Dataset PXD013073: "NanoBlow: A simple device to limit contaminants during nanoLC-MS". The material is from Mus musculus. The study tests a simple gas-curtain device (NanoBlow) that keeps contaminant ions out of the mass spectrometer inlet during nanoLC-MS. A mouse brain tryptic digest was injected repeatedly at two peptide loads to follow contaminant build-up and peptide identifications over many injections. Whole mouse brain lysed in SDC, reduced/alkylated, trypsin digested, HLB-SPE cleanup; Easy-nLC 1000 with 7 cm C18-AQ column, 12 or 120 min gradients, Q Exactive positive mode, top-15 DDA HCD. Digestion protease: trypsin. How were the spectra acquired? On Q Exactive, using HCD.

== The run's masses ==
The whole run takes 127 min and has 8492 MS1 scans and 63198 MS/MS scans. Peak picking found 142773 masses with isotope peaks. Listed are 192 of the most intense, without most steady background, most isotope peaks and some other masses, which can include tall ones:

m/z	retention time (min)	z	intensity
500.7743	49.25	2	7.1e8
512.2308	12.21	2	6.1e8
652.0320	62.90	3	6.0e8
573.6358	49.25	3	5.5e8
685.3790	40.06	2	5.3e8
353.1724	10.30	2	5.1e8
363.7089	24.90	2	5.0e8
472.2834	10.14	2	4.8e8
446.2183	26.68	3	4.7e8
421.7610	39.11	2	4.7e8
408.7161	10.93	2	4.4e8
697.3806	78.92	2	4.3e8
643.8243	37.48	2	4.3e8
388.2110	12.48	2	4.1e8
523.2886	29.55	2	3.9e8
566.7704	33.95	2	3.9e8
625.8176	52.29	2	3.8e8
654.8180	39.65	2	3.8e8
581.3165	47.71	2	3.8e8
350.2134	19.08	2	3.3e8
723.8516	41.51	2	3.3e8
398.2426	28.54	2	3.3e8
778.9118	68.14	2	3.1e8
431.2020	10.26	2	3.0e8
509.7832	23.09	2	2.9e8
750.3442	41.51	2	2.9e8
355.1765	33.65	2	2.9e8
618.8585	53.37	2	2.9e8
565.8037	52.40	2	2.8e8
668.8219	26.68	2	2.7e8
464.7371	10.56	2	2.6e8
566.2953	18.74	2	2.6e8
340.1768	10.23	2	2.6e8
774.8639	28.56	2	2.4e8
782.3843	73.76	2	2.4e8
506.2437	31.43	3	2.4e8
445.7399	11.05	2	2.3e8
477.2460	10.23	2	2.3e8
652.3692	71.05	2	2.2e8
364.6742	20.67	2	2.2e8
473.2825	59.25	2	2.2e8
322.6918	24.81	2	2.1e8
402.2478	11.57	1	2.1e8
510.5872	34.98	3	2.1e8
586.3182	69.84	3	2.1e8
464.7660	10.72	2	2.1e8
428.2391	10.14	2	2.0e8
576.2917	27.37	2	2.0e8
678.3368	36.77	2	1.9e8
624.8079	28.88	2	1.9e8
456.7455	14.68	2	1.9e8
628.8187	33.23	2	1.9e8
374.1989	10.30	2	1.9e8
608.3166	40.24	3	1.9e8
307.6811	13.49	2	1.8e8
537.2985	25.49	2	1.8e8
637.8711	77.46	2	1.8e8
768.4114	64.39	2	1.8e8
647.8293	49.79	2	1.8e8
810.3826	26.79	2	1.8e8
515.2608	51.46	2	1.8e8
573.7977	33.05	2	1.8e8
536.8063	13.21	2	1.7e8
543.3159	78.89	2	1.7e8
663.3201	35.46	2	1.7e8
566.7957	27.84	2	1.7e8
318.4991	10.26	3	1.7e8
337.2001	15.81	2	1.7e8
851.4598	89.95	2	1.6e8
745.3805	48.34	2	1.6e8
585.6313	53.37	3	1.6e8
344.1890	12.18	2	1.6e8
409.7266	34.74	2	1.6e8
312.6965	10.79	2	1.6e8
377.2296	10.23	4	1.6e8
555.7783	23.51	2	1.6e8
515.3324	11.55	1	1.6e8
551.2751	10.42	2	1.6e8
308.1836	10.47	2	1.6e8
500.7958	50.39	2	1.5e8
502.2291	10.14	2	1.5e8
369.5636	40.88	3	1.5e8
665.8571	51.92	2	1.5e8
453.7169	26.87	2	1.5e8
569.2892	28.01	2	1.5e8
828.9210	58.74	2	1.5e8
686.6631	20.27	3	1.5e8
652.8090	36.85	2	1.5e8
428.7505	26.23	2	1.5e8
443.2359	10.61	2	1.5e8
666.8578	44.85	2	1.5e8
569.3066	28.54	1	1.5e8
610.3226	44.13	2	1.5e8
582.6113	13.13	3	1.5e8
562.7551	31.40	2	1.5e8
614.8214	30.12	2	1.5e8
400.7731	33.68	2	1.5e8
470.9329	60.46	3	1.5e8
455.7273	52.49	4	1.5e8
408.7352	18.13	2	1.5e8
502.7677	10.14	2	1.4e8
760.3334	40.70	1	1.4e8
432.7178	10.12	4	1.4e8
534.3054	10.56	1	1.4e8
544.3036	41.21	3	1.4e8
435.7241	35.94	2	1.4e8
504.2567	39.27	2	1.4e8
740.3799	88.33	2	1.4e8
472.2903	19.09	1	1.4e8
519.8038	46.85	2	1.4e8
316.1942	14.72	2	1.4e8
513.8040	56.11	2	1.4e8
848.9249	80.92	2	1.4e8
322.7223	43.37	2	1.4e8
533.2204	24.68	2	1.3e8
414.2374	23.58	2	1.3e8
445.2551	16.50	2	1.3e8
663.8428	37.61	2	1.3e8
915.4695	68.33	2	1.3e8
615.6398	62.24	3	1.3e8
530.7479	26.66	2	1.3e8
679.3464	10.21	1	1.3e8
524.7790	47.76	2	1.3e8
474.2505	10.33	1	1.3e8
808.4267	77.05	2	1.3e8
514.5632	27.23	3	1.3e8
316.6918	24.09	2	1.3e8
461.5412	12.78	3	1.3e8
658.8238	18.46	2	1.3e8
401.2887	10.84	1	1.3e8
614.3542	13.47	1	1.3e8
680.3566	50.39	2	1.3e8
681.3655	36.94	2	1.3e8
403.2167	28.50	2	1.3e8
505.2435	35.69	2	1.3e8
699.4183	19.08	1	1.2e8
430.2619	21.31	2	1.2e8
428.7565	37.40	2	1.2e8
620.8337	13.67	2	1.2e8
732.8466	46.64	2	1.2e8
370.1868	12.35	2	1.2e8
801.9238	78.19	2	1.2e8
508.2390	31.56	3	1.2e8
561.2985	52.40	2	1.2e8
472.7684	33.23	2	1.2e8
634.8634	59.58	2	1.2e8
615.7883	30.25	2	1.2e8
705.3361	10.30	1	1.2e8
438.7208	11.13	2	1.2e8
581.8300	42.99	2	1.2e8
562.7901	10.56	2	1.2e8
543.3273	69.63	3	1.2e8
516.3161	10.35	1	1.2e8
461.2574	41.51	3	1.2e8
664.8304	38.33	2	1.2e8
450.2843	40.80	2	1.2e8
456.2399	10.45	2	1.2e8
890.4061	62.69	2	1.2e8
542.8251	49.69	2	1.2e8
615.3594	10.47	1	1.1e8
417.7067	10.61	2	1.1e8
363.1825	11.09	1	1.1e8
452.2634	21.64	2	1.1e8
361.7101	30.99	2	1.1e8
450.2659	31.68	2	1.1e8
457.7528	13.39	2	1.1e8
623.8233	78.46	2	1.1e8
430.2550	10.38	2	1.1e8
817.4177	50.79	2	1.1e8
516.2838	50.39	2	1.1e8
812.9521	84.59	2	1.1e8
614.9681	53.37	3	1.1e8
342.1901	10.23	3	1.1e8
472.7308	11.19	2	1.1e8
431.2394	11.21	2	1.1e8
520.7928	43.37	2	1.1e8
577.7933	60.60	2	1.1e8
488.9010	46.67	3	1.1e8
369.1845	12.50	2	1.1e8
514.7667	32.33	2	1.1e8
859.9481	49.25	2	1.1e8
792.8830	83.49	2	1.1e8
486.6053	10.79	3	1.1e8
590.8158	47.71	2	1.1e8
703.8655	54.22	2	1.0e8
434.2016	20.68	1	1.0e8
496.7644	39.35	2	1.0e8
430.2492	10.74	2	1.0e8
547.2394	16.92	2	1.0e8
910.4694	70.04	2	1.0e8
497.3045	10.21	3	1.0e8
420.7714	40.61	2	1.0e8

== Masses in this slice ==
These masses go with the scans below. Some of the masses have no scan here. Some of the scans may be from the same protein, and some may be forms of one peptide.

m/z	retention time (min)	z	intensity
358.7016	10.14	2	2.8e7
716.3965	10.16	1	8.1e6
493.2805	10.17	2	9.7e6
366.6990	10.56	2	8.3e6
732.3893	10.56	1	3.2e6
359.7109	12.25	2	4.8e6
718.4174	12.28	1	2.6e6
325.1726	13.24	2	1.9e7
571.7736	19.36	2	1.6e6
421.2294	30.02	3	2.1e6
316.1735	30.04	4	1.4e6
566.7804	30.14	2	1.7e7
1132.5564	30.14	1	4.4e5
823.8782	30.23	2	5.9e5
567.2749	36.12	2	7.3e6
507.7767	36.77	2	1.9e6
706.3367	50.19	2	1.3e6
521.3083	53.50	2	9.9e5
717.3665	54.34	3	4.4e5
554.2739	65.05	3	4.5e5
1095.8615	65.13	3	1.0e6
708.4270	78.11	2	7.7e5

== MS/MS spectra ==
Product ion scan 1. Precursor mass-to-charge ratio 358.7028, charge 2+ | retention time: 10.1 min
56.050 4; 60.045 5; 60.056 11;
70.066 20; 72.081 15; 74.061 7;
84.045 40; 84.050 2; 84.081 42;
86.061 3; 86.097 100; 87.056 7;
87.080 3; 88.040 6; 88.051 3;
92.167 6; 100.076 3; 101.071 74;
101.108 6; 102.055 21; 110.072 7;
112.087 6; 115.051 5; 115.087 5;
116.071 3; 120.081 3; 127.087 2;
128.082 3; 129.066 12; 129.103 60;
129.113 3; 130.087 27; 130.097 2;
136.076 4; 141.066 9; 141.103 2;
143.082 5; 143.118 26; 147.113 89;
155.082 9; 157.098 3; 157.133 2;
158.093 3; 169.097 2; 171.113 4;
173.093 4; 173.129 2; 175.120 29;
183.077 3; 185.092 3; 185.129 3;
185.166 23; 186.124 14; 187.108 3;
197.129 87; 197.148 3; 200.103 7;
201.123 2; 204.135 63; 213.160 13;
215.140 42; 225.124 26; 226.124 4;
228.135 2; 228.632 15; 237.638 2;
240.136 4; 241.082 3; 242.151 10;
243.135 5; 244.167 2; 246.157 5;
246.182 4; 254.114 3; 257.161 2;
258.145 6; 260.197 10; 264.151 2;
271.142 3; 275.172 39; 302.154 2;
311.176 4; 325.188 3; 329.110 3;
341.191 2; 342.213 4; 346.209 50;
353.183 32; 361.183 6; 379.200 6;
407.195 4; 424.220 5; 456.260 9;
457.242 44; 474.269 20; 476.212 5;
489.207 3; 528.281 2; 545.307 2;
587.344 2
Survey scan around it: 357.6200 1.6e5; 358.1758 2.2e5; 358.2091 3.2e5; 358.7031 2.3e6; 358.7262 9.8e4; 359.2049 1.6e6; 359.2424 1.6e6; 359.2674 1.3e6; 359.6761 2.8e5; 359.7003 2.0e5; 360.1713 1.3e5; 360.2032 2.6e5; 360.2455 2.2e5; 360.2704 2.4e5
Fragment annotation: 147.113 [y1+] | 204.135 [y2+] | 275.172 [y3+] | 346.209 [y4+] | 474.269 [y5+] | 237.638 [y5++] | 243.135 [b2+] | 129.103 [y1-H2O+] | 130.087 [y1-NH3+] | 186.124 [y2-H2O+] | 187.108 [y2-NH3+] | 257.161 [y3-H2O+] | 258.145 [y3-NH3+] | 457.242 [y5-NH3+] | 225.124 [b2-H2O+] | 353.183 [b3-H2O+] | 424.220 [b4-H2O+] | 102.055 [a1+] | 215.140 [a2+] | 115.087 [int AA-CO] | 129.066 [int AG] | 143.082 [int AA] | 200.103 [int QA] | 242.151 [int LQ] | 271.142 [int QAA] | 84.045 [imm. E-H2O] | 84.081 [imm. K-NH3] | 86.097 [imm. L/I] | 101.071 [imm. Q] | 101.108 [imm. K]
Assignment: ELQAAGK
Assignment confidence: confident, 99%
Source protein: Glucose-6-phosphate isomerase (Gpi, P06745)

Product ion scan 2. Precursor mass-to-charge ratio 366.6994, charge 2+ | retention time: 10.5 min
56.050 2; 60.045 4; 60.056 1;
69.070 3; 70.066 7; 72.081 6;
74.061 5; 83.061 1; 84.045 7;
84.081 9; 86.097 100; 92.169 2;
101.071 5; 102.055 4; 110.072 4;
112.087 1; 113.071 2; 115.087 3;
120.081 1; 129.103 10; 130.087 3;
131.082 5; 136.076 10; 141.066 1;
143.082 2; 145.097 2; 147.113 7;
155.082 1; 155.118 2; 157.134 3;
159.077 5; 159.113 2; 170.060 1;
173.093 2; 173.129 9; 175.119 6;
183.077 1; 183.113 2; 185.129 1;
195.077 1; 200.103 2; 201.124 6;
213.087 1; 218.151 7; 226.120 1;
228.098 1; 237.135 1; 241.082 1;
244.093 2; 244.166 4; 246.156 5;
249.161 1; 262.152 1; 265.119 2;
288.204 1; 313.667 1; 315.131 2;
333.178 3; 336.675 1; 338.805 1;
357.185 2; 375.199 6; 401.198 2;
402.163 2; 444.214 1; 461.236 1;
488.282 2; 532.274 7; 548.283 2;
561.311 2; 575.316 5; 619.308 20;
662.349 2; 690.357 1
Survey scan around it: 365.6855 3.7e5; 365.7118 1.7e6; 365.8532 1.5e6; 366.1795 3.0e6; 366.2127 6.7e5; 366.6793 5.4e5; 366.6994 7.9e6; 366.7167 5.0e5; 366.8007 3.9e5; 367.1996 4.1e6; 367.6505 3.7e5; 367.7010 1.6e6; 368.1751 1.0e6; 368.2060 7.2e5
Fragment annotation: 147.113 [y1+] | 218.151 [y2+] | 333.178 [y3+] | 461.236 [y4+] | 532.274 [y5+] | 619.308 [y6+] | 201.124 [b2+] | 129.103 [y1-H2O+] | 130.087 [y1-NH3+] | 444.214 [y4-NH3+] | 183.113 [b2-H2O+] | 173.129 [a2+] | 244.166 [a3+] | 131.082 [int SA-CO] | 141.066 [int SA-H2O] | 159.077 [int SA] | 200.103 [int AQ] | 244.093 [int QD] | 315.131 [int AQD] | 402.163 [int SAQD] | 60.045 [imm. S] | 84.045 [imm. Q-NH3] | 84.081 [imm. K-NH3] | 86.097 [imm. L/I] | 101.071 [imm. Q]
Assignment: ISAQDAK
Assignment confidence: confident, 99%
Source protein: Enoyl-CoA hydratase, mitochondrial (Echs1, Q8BH95)

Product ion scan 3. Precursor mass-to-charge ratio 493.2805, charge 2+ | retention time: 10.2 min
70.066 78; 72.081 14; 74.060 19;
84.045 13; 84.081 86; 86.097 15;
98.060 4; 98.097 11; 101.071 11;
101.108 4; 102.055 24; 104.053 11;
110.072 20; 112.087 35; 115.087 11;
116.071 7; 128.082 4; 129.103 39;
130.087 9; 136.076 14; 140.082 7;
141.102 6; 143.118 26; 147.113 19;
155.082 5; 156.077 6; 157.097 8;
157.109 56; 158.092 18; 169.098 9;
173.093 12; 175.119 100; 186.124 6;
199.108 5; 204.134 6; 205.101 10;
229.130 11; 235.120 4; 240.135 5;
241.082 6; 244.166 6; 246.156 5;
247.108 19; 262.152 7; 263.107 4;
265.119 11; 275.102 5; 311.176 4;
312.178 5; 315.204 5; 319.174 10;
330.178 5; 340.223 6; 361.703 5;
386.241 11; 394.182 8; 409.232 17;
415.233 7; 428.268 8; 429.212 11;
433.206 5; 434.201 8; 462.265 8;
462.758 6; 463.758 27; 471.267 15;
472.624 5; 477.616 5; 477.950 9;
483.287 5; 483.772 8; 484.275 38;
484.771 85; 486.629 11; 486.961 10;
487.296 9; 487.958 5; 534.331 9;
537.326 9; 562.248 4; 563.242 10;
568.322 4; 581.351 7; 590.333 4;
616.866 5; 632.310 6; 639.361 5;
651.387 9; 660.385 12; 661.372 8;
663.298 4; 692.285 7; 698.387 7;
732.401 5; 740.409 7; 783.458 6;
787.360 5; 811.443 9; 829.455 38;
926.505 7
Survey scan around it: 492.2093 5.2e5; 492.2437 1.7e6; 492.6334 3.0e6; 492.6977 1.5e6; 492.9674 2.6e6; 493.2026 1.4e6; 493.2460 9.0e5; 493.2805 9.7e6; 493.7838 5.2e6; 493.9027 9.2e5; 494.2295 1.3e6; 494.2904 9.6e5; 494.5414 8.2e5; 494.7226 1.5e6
Fragment annotation: 175.119 [y1+] | 246.156 [y2+] | 590.333 [y6+] | 661.372 [y7+] | 732.401 [y8+] | 829.455 [y9+] | 415.233 [y9++] | 568.322 [b6+] | 639.361 [b7+] | 740.409 [b8+] | 811.443 [b9+] | 157.109 [y1-H2O+] | 158.092 [y1-NH3+] | 229.130 [y2-NH3+] | 330.178 [y3-NH3+] | 311.176 [b7-H2O++] | 361.703 [b8-H2O++] | 484.275 [precursor-H2O++] | 484.771 [precursor-NH3++] | 240.135 [int PAA] | 70.066 [imm. P] | 74.060 [imm. T] | 112.087 [imm. R-NH3]
Assignment: RPAAATATAR
Assignment confidence: confident, 99%
Source protein: Microtubule-associated protein 4 (Map4, P27546)

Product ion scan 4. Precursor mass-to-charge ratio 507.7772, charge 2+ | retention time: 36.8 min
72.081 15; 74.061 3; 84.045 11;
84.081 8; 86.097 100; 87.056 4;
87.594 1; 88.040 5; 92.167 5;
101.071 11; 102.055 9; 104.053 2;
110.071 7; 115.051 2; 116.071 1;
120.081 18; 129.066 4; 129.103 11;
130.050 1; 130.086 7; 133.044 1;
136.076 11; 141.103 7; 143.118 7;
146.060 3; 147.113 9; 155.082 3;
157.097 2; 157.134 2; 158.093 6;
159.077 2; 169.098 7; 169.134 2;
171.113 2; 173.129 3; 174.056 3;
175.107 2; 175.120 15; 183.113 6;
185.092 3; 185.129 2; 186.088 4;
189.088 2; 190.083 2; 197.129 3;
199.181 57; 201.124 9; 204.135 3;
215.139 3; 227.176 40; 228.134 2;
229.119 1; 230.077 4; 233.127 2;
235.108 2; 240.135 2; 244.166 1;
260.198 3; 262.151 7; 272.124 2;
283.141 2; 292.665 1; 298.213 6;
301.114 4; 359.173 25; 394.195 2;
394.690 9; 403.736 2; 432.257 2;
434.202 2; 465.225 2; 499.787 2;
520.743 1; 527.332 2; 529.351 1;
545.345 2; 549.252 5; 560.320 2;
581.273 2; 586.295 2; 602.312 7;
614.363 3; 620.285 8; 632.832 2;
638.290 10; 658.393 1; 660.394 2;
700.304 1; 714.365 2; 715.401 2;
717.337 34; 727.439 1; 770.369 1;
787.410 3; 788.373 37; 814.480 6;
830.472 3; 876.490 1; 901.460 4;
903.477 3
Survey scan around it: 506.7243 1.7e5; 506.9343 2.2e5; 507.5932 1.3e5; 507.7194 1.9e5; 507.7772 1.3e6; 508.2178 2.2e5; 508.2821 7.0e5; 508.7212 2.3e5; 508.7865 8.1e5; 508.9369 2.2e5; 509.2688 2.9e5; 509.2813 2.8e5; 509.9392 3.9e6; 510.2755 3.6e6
Fragment annotation: 175.120 [y1+] | 549.252 [y4+] | 620.285 [y5+] | 717.337 [y6+] | 359.173 [y6++] | 788.373 [y7+] | 394.690 [y7++] | 901.460 [y8+] | 227.176 [b2+] | 298.213 [b3+] | 158.093 [y1-NH3+] | 700.304 [y6-NH3+] | 770.369 [y7-H2O+] | 199.181 [a2+] | 141.103 [int AP-CO] | 157.134 [int IA-CO] | 169.098 [int AP] | 185.129 [int IA] | 186.088 [int AN] | 240.135 [int APA] | 283.141 [int PAN] | 84.045 [imm. E-H2O] | 86.097 [imm. L/I] | 87.056 [imm. N] | 102.055 [imm. E] | 104.053 [imm. M]
Assignment: IIAPANMER
Assignment confidence: fairly confident, 85%
Close rivals: another sequence or form - doubtful, 15%

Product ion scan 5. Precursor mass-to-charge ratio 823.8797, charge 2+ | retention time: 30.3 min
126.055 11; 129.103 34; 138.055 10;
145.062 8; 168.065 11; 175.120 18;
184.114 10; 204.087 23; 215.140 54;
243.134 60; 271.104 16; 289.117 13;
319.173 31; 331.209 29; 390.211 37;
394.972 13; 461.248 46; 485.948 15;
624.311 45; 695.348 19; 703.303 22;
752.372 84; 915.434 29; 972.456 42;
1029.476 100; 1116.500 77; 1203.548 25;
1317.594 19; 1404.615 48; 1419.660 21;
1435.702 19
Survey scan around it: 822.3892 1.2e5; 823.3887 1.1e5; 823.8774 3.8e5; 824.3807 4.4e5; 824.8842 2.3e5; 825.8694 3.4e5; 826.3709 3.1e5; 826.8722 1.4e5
Fragment annotation: 175.120 [y1+] | 319.173 [y3+] | 390.211 [y4+] | 461.248 [y5+] | 624.311 [y6+] | 695.348 [y7+] | 752.372 [y8+] | 915.434 [y9+] | 972.456 [y10+] | 1029.476 [y11+] | 1116.500 [y12+] | 1203.548 [y13+] | 1317.594 [y15+] | 1404.615 [y16+] | 243.134 [b2+] | 215.140 [a2+] | 145.062 [int SG] | 289.117 [int SGGS]
Assignment: LESGGSSGGYGAYAAGSR
Assignment confidence: confident, 99%
Source protein: SH3 and multiple ankyrin repeat domains protein 1 (Shank1, D3YZU1)

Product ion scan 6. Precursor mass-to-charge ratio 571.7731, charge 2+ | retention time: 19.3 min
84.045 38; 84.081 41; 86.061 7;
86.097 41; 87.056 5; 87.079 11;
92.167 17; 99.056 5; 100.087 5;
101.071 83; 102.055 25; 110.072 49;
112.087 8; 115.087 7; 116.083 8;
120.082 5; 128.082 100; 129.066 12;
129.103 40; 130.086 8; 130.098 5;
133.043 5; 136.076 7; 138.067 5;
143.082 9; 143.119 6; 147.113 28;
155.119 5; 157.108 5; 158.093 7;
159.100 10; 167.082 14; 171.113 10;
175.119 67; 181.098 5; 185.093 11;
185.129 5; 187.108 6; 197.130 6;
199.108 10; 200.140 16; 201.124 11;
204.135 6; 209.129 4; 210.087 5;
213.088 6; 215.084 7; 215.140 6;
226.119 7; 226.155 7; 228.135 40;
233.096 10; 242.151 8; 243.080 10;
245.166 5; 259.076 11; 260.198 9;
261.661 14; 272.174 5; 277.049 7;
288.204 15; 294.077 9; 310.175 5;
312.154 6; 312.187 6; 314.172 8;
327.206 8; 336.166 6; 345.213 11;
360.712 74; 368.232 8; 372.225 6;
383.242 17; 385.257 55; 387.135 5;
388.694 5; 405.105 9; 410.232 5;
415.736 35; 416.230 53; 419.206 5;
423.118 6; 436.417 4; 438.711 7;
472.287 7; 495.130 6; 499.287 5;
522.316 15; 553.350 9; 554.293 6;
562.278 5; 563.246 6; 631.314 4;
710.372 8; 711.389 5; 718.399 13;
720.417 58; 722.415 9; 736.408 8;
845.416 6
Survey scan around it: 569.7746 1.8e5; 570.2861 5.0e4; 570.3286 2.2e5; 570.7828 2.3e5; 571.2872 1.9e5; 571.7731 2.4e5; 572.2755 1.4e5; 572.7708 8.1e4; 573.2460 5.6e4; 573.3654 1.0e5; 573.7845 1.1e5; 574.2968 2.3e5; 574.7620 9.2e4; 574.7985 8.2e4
Fragment annotation: -
Assignment: no peptide assigned

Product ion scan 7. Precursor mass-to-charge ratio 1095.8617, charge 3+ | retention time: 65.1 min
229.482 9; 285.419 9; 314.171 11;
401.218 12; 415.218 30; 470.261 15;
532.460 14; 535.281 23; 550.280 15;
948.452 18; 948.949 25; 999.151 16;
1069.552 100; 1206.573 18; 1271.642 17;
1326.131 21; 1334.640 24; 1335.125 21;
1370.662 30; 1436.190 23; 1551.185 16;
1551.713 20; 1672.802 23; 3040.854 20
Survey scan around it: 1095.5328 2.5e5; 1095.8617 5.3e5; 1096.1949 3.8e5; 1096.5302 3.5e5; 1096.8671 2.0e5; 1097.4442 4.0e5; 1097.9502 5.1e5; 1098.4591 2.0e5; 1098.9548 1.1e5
Fragment annotation: 1069.552 [y11+] | 535.281 [y11++] | 1271.642 [y13+] | 948.452 [y19++] | 1334.640 [y26++] | 314.171 [b3+] | 415.218 [b4+] | 948.949 [y19++ iso1]
Assignment: ALETMAEQTTDVVHSPSTDTTPGPDTEAALAK picked at isotope +1
Assignment confidence: doubtful, 25%
Close rivals: ALETMAEQ[Deamidated]TTDVVHSPSTDTTPGPDTEAALAK - doubtful, 10%; another sequence or form - leaning, 65%
A deamidated peptide is hard to tell from a heavier isotope of the unmodified one.
Source protein: Microtubule-associated protein 4 (Map4, P27546), if the peptide is right

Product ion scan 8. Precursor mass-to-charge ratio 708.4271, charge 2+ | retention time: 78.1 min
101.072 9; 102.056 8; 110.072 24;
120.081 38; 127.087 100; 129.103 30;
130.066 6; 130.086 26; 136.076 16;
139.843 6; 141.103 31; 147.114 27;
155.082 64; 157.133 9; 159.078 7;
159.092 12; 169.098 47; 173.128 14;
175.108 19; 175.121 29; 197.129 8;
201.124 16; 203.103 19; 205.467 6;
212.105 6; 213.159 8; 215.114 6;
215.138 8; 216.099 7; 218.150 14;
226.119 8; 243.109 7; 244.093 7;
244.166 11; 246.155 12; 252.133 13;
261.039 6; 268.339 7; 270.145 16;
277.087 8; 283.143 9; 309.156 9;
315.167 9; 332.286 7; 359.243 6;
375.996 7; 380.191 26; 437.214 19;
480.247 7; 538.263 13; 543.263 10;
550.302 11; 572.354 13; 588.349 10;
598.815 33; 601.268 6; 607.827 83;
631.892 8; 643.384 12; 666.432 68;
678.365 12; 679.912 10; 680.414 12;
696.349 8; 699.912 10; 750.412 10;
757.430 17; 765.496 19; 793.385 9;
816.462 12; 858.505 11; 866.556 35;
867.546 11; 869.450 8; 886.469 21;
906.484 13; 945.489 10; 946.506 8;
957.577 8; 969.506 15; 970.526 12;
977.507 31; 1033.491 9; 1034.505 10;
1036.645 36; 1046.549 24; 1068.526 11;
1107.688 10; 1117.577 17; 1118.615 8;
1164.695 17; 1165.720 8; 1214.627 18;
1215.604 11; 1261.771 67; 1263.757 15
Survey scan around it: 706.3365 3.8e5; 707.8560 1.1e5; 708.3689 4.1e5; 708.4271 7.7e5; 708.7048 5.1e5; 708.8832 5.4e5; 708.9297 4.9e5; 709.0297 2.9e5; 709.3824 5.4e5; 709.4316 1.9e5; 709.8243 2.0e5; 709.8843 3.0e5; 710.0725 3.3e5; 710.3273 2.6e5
Fragment annotation: 175.121 [y1+] | 666.432 [y6+] | 765.496 [y7+] | 866.556 [y8+] | 1036.645 [y10+] | 1107.688 [y11+] | 1164.695 [y12+] | 1261.771 [y13+] | 679.912 [y14++] | 155.082 [b2+] | 252.133 [b3+] | 309.156 [b4+] | 380.191 [b5+] | 437.214 [b6+] | 550.302 [b7+] | 750.412 [b9+] | 127.087 [a2+] | 699.912 [precursor-NH3++] | 226.119 [int PGA] | 283.143 [int PGAG] | 680.414 [y14++ iso1]
Assignment: GPPGAGLTVPPALLR
Assignment confidence: confident, 99%
Source protein: SH3 and multiple ankyrin repeat domains protein 1 (Shank1, D3YZU1)

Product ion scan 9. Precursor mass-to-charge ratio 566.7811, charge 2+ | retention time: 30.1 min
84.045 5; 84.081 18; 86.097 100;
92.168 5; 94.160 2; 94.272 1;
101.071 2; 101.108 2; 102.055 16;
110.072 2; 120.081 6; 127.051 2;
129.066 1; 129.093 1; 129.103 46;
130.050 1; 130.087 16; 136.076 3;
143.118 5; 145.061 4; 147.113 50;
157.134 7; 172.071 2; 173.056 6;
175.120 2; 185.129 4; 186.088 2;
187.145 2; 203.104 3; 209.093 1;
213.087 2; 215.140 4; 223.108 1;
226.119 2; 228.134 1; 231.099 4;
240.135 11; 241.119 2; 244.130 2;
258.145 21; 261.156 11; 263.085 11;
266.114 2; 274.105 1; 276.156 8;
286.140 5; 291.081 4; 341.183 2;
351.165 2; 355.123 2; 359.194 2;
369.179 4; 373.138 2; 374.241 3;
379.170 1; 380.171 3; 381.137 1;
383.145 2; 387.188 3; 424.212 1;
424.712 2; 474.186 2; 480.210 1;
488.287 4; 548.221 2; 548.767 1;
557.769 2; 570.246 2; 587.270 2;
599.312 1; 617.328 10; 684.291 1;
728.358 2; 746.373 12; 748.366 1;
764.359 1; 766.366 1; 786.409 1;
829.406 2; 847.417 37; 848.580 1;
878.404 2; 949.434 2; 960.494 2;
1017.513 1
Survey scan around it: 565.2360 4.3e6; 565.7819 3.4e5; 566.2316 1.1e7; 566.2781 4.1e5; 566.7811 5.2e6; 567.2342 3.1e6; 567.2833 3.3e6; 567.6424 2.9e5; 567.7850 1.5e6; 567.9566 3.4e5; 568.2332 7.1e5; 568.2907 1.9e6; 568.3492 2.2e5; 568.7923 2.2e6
Fragment annotation: 147.113 [y1+] | 746.373 [y7+] | 258.145 [b2+] | 387.188 [b3+] | 587.270 [b5+] | 129.103 [y1-H2O+] | 130.087 [y1-NH3+] | 728.358 [y7-H2O+] | 240.135 [b2-H2O+] | 241.119 [b2-NH3+] | 369.179 [b3-H2O+] | 570.246 [b5-NH3+] | 101.108 [a1+] | 359.194 [a3+] | 557.769 [precursor-H2O++] | 84.045 [imm. E-H2O] | 84.081 [imm. K-NH3] | 101.071 [imm. Q] | 102.055 [imm. E]
Assignment: KEEAEAEAQK
Assignment confidence: fairly confident, 90%
Source protein: Sarcoglycan, epsilon (Sgce, F6ULV5)

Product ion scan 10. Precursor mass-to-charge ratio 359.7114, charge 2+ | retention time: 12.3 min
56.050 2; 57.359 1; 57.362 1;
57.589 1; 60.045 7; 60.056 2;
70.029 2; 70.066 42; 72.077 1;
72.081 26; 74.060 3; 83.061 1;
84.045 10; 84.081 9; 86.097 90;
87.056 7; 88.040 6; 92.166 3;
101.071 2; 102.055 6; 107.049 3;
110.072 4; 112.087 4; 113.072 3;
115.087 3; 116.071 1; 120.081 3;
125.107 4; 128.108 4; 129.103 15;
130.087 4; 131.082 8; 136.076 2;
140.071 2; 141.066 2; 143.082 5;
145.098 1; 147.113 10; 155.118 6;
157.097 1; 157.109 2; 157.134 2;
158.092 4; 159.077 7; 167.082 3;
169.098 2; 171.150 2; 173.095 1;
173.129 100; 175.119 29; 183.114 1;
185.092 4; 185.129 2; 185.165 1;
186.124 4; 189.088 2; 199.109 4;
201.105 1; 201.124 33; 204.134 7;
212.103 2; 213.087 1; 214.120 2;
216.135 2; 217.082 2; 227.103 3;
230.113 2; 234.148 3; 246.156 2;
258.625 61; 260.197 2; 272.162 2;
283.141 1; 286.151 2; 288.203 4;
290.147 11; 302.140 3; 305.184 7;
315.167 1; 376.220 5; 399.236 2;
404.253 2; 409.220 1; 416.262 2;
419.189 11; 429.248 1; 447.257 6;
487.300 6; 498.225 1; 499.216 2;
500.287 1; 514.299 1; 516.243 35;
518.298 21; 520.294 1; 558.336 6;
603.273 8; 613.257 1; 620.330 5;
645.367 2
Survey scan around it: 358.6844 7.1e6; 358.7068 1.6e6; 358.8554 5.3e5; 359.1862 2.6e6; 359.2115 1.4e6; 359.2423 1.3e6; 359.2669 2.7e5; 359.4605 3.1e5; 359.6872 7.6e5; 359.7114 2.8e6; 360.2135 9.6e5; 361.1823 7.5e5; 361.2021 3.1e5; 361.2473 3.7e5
Fragment annotation: 147.113 [y1+] | 204.134 [y2+] | 305.184 [y3+] | 376.220 [y4+] | 447.257 [y5+] | 518.298 [y6+] | 201.124 [b2+] | 272.162 [b3+] | 129.103 [y1-H2O+] | 130.087 [y1-NH3+] | 186.124 [y2-H2O+] | 429.248 [y5-H2O+] | 500.287 [y6-H2O+] | 183.114 [b2-H2O+] | 60.045 [a1+] | 173.129 [a2+] | 212.103 [int ATG-H2O] | 214.120 [int AAA] | 230.113 [int ATG] | 315.167 [int AAAT] | 74.060 [imm. T] | 84.081 [imm. K-NH3] | 86.097 [imm. L/I]
Assignment: SLAAATGK
Assignment confidence: confident, 99%
Source protein: Somatostatin (Sst, P60041)

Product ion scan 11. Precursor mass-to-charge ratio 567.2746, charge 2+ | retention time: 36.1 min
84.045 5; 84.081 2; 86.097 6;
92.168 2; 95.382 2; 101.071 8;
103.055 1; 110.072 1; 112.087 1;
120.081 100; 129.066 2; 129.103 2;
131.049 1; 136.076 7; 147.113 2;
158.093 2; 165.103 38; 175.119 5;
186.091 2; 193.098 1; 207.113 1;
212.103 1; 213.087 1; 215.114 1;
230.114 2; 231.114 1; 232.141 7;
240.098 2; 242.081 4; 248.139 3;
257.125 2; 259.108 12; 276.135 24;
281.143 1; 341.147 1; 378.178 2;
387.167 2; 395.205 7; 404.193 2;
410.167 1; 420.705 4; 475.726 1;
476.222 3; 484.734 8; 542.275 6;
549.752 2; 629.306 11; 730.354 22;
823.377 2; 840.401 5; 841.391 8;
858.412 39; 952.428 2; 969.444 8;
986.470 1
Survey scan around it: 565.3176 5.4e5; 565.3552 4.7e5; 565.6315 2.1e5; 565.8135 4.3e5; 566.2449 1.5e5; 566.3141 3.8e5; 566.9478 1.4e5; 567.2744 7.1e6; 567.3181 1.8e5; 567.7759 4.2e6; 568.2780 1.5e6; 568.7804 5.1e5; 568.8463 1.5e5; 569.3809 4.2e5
Fragment annotation: 175.119 [y1+] | 232.141 [y2+] | 395.205 [y3+] | 542.275 [y4+] | 629.306 [y5+] | 730.354 [y6+] | 858.412 [y7+] | 986.470 [y8+] | 276.135 [b2+] | 404.193 [b3+] | 158.093 [y1-NH3+] | 215.114 [y2-NH3+] | 378.178 [y3-NH3+] | 840.401 [y7-H2O+] | 841.391 [y7-NH3+] | 420.705 [y7-H2O++] | 969.444 [y8-NH3+] | 484.734 [y8-H2O++] | 259.108 [b2-NH3+] | 387.167 [b3-NH3+] | 248.139 [a2+] | 212.103 [int QT-H2O] | 230.114 [int QT] | 257.125 [int QQ] | 84.045 [imm. Q-NH3] | 101.071 [imm. Q] | 112.087 [imm. R-NH3] | 120.081 [imm. F] | 136.076 [imm. Y]
Assignment: FQQTSFYGR
Assignment confidence: confident, 99%
Source protein: Sideroflexin-5 (Sfxn5, Q925N0)

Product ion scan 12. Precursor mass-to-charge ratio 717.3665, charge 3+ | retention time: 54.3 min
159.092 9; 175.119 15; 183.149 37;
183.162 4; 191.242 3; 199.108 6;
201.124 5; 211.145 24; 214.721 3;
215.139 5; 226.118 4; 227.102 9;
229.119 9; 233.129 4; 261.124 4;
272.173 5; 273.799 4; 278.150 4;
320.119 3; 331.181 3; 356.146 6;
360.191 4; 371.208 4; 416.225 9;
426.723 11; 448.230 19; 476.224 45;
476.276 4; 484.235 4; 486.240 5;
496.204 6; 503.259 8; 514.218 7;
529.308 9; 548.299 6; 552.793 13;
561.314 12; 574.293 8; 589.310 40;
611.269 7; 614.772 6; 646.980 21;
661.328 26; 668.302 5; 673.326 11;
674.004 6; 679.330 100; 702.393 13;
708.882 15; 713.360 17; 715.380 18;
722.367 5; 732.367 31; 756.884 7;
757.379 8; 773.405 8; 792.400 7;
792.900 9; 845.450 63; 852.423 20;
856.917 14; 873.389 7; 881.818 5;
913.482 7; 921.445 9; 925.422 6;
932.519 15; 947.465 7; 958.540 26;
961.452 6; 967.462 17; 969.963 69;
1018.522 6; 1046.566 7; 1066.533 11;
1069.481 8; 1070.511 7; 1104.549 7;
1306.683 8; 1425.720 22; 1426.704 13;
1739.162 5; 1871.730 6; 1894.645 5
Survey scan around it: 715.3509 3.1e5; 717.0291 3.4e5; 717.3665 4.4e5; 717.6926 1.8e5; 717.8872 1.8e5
Fragment annotation: -
Assignment: unassigned

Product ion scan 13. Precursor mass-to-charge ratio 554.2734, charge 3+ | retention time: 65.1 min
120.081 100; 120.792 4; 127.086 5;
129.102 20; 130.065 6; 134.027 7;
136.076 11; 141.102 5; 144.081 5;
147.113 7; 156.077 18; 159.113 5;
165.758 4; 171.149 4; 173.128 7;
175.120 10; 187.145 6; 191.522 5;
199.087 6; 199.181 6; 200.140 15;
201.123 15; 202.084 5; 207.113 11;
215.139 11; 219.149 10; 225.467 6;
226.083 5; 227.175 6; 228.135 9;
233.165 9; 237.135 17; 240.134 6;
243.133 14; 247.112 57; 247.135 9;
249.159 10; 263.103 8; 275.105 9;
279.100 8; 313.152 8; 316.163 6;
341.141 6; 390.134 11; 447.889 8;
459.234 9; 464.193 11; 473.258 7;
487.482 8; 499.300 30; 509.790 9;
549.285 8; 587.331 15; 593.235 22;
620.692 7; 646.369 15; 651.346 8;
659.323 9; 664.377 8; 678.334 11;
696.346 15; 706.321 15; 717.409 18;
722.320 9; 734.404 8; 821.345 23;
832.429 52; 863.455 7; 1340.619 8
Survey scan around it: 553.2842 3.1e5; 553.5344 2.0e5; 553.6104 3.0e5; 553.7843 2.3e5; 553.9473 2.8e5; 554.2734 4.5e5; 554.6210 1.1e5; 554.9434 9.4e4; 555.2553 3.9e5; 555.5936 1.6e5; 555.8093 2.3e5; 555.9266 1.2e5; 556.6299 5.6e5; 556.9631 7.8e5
Fragment annotation: -
Assignment: no reliable match
Several fragments fit a peptide of similar m/z: HVPGASFFDIEEC[Carbamidomethyl]R [z=3] - 175.120 [y1+] | 237.135 [b2+] | 464.193 [y3+] | 593.235 [y4+] | 696.346 [b7+] | 706.321 [y5+] | 821.345 [y6+]

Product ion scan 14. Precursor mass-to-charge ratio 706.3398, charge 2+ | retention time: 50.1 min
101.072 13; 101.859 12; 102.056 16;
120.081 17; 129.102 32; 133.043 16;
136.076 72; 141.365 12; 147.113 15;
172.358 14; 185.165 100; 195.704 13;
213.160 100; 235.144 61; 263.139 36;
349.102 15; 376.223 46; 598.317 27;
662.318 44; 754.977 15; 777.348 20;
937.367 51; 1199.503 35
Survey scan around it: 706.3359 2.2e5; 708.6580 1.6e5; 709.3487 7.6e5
Fragment annotation: 147.113 [y1+] | 662.318 [y6+] | 777.348 [y7+] | 937.367 [y8+] | 1199.503 [y10+] | 213.160 [b2+] | 376.223 [b3+] | 129.102 [y1-H2O+] | 598.317 [y6-CH4SO+] | 185.165 [a2+] | 235.144 [int VY-CO] | 263.139 [int VY] | 133.043 [imm. C(cam)] | 136.076 [imm. Y]
Assignment: LVYVC[Carbamidomethyl]DPVM[Oxidation]GDK
Assignment confidence: confident, 99%
Source protein: Pyridoxal kinase (Pdxk, Q8K183)

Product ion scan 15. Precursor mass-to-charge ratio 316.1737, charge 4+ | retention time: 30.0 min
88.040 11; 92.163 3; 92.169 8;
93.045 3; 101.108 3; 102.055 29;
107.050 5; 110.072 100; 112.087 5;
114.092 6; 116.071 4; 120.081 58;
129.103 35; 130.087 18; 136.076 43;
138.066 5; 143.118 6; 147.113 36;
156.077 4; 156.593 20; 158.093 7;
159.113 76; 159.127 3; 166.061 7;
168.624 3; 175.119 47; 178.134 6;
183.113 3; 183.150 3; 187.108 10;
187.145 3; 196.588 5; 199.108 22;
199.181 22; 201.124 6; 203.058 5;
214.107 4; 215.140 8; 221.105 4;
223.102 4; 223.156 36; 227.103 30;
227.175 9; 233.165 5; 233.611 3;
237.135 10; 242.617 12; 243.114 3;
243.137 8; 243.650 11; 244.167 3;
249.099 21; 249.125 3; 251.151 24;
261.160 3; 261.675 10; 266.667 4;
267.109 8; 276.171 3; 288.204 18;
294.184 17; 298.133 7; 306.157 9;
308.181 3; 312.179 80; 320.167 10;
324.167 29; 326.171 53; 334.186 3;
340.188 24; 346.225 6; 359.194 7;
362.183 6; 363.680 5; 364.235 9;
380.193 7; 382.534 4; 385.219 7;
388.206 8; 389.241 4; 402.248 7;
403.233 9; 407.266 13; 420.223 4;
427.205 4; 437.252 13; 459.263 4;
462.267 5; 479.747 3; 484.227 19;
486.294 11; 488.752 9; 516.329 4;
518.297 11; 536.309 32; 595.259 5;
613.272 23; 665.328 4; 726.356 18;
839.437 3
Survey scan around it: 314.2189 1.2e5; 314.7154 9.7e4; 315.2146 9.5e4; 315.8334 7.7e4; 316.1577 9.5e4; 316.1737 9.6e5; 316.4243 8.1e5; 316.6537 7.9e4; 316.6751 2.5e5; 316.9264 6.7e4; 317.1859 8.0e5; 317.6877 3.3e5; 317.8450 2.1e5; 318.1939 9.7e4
Fragment annotation: 175.119 [y1+] | 312.179 [y2+] | 156.593 [y2++] | 427.205 [y3+] | 214.107 [y3++] | 484.227 [y4+] | 242.617 [y4++] | 613.272 [y5+] | 726.356 [y6+] | 363.680 [y6++] | 839.437 [y7+] | 420.223 [y7++] | 488.752 [y8++] | 326.171 [y8+++] | 359.194 [y9+++] | 388.206 [y10+++] | 187.108 [b2+] | 158.093 [y1-NH3+] | 233.611 [y4-H2O++] | 595.259 [y5-H2O+] | 298.133 [y5-H2O++] | 479.747 [y8-H2O++] | 159.113 [a2+] | 199.181 [int II-CO] | 215.140 [int IE-CO] | 223.156 [int HI-CO] | 227.175 [int II] | 237.135 [int VH] | 243.137 [int IE] | 251.151 [int HI] | 306.157 [int SVH-H2O] | 324.167 [int SVH] | 364.235 [int HII] | 437.252 [int SVHI] | 88.040 [imm. D] | 102.055 [imm. E] | 110.072 [imm. H] | 112.087 [imm. R-NH3]
Assignment: VSVHIIEGDHR
Assignment confidence: confident, 99%
Source protein: Fatty acid synthase (Fasn, P19096)

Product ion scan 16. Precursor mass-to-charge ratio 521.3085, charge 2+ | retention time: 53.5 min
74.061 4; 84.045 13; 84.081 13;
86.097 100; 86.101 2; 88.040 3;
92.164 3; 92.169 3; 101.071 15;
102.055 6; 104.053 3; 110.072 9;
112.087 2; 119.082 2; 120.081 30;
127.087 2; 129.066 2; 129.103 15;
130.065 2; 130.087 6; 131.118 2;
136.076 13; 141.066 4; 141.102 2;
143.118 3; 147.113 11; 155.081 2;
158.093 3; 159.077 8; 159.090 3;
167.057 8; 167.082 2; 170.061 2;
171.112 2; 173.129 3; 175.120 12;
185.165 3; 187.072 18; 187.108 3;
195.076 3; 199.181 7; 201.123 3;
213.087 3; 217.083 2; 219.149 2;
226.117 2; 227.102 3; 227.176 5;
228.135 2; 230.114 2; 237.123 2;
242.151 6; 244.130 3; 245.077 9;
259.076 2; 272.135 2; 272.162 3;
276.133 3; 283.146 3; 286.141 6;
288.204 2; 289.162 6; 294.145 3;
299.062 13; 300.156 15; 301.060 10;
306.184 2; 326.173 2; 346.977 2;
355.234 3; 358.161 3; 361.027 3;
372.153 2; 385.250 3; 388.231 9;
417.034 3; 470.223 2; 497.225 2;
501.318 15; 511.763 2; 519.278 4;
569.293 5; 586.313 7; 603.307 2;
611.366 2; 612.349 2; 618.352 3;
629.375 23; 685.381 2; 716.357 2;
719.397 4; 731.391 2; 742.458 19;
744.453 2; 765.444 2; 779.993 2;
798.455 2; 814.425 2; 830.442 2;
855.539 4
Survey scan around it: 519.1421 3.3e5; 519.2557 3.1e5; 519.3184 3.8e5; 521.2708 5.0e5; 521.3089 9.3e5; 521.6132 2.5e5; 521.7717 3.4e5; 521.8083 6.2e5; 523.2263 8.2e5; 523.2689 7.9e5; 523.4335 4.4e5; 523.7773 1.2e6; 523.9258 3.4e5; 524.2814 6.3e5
Fragment annotation: 175.120 [y1+] | 289.162 [y2+] | 388.231 [y3+] | 501.318 [y4+] | 629.375 [y5+] | 742.458 [y6+] | 855.539 [y7+] | 187.072 [b2+] | 300.156 [b3+] | 158.093 [y1-NH3+] | 272.135 [y2-NH3+] | 612.349 [y5-NH3+] | 159.077 [a2+] | 272.162 [a3+] | 355.234 [int ILQ] | 84.045 [imm. E-H2O] | 86.097 [imm. L/I] | 101.071 [imm. Q] | 102.055 [imm. E] | 112.087 [imm. R-NH3]
Assignment: GEILQIVNR
Assignment confidence: confident, 99%
Source protein: Protein PALS2 (Pals2, Q9JLB0)

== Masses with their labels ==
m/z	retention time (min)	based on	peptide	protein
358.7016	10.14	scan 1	ELQAAGK	Gpi
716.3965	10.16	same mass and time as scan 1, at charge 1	ELQAAGK	Gpi
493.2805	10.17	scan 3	RPAAATATAR	Map4
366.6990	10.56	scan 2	ISAQDAK	Echs1
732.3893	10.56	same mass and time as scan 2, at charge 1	ISAQDAK	Echs1
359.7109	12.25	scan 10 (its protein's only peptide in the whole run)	SLAAATGK	Sst (rests on one peptide)
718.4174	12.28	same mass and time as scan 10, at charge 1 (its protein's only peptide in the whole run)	SLAAATGK	Sst (rests on one peptide)
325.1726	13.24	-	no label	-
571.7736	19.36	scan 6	no label	-
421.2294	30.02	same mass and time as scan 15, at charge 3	VSVHIIEGDHR	Fasn
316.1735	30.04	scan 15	VSVHIIEGDHR	Fasn
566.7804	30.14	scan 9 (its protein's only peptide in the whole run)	KEEAEAEAQK	Sgce (rests on one peptide)
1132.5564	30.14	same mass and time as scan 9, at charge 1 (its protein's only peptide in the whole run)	KEEAEAEAQK	Sgce (rests on one peptide)
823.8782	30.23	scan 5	LESGGSSGGYGAYAAGSR	Shank1
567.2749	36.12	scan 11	FQQTSFYGR	Sfxn5
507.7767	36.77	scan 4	IIAPANMER	-
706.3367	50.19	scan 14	LVYVC[Carbamidomethyl]DPVM[Oxidation]GDK	Pdxk
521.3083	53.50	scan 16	GEILQIVNR	Pals2
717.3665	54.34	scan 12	no label	-
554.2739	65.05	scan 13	no label	-
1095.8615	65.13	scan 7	ALETMAEQTTDVVHSPSTDTTPGPDTEAALAK picked at isotope +1 (only a guess)	Map4, if the peptide is right
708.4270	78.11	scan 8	GPPGAGLTVPPALLR	Shank1

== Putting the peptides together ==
- Scans 5 and 8: 2 peptides of SH3 and multiple ankyrin repeat domains protein 1 (Shank1, D3YZU1). These scans cover residues 422-436 and 1305-1322 of its 2167 residues.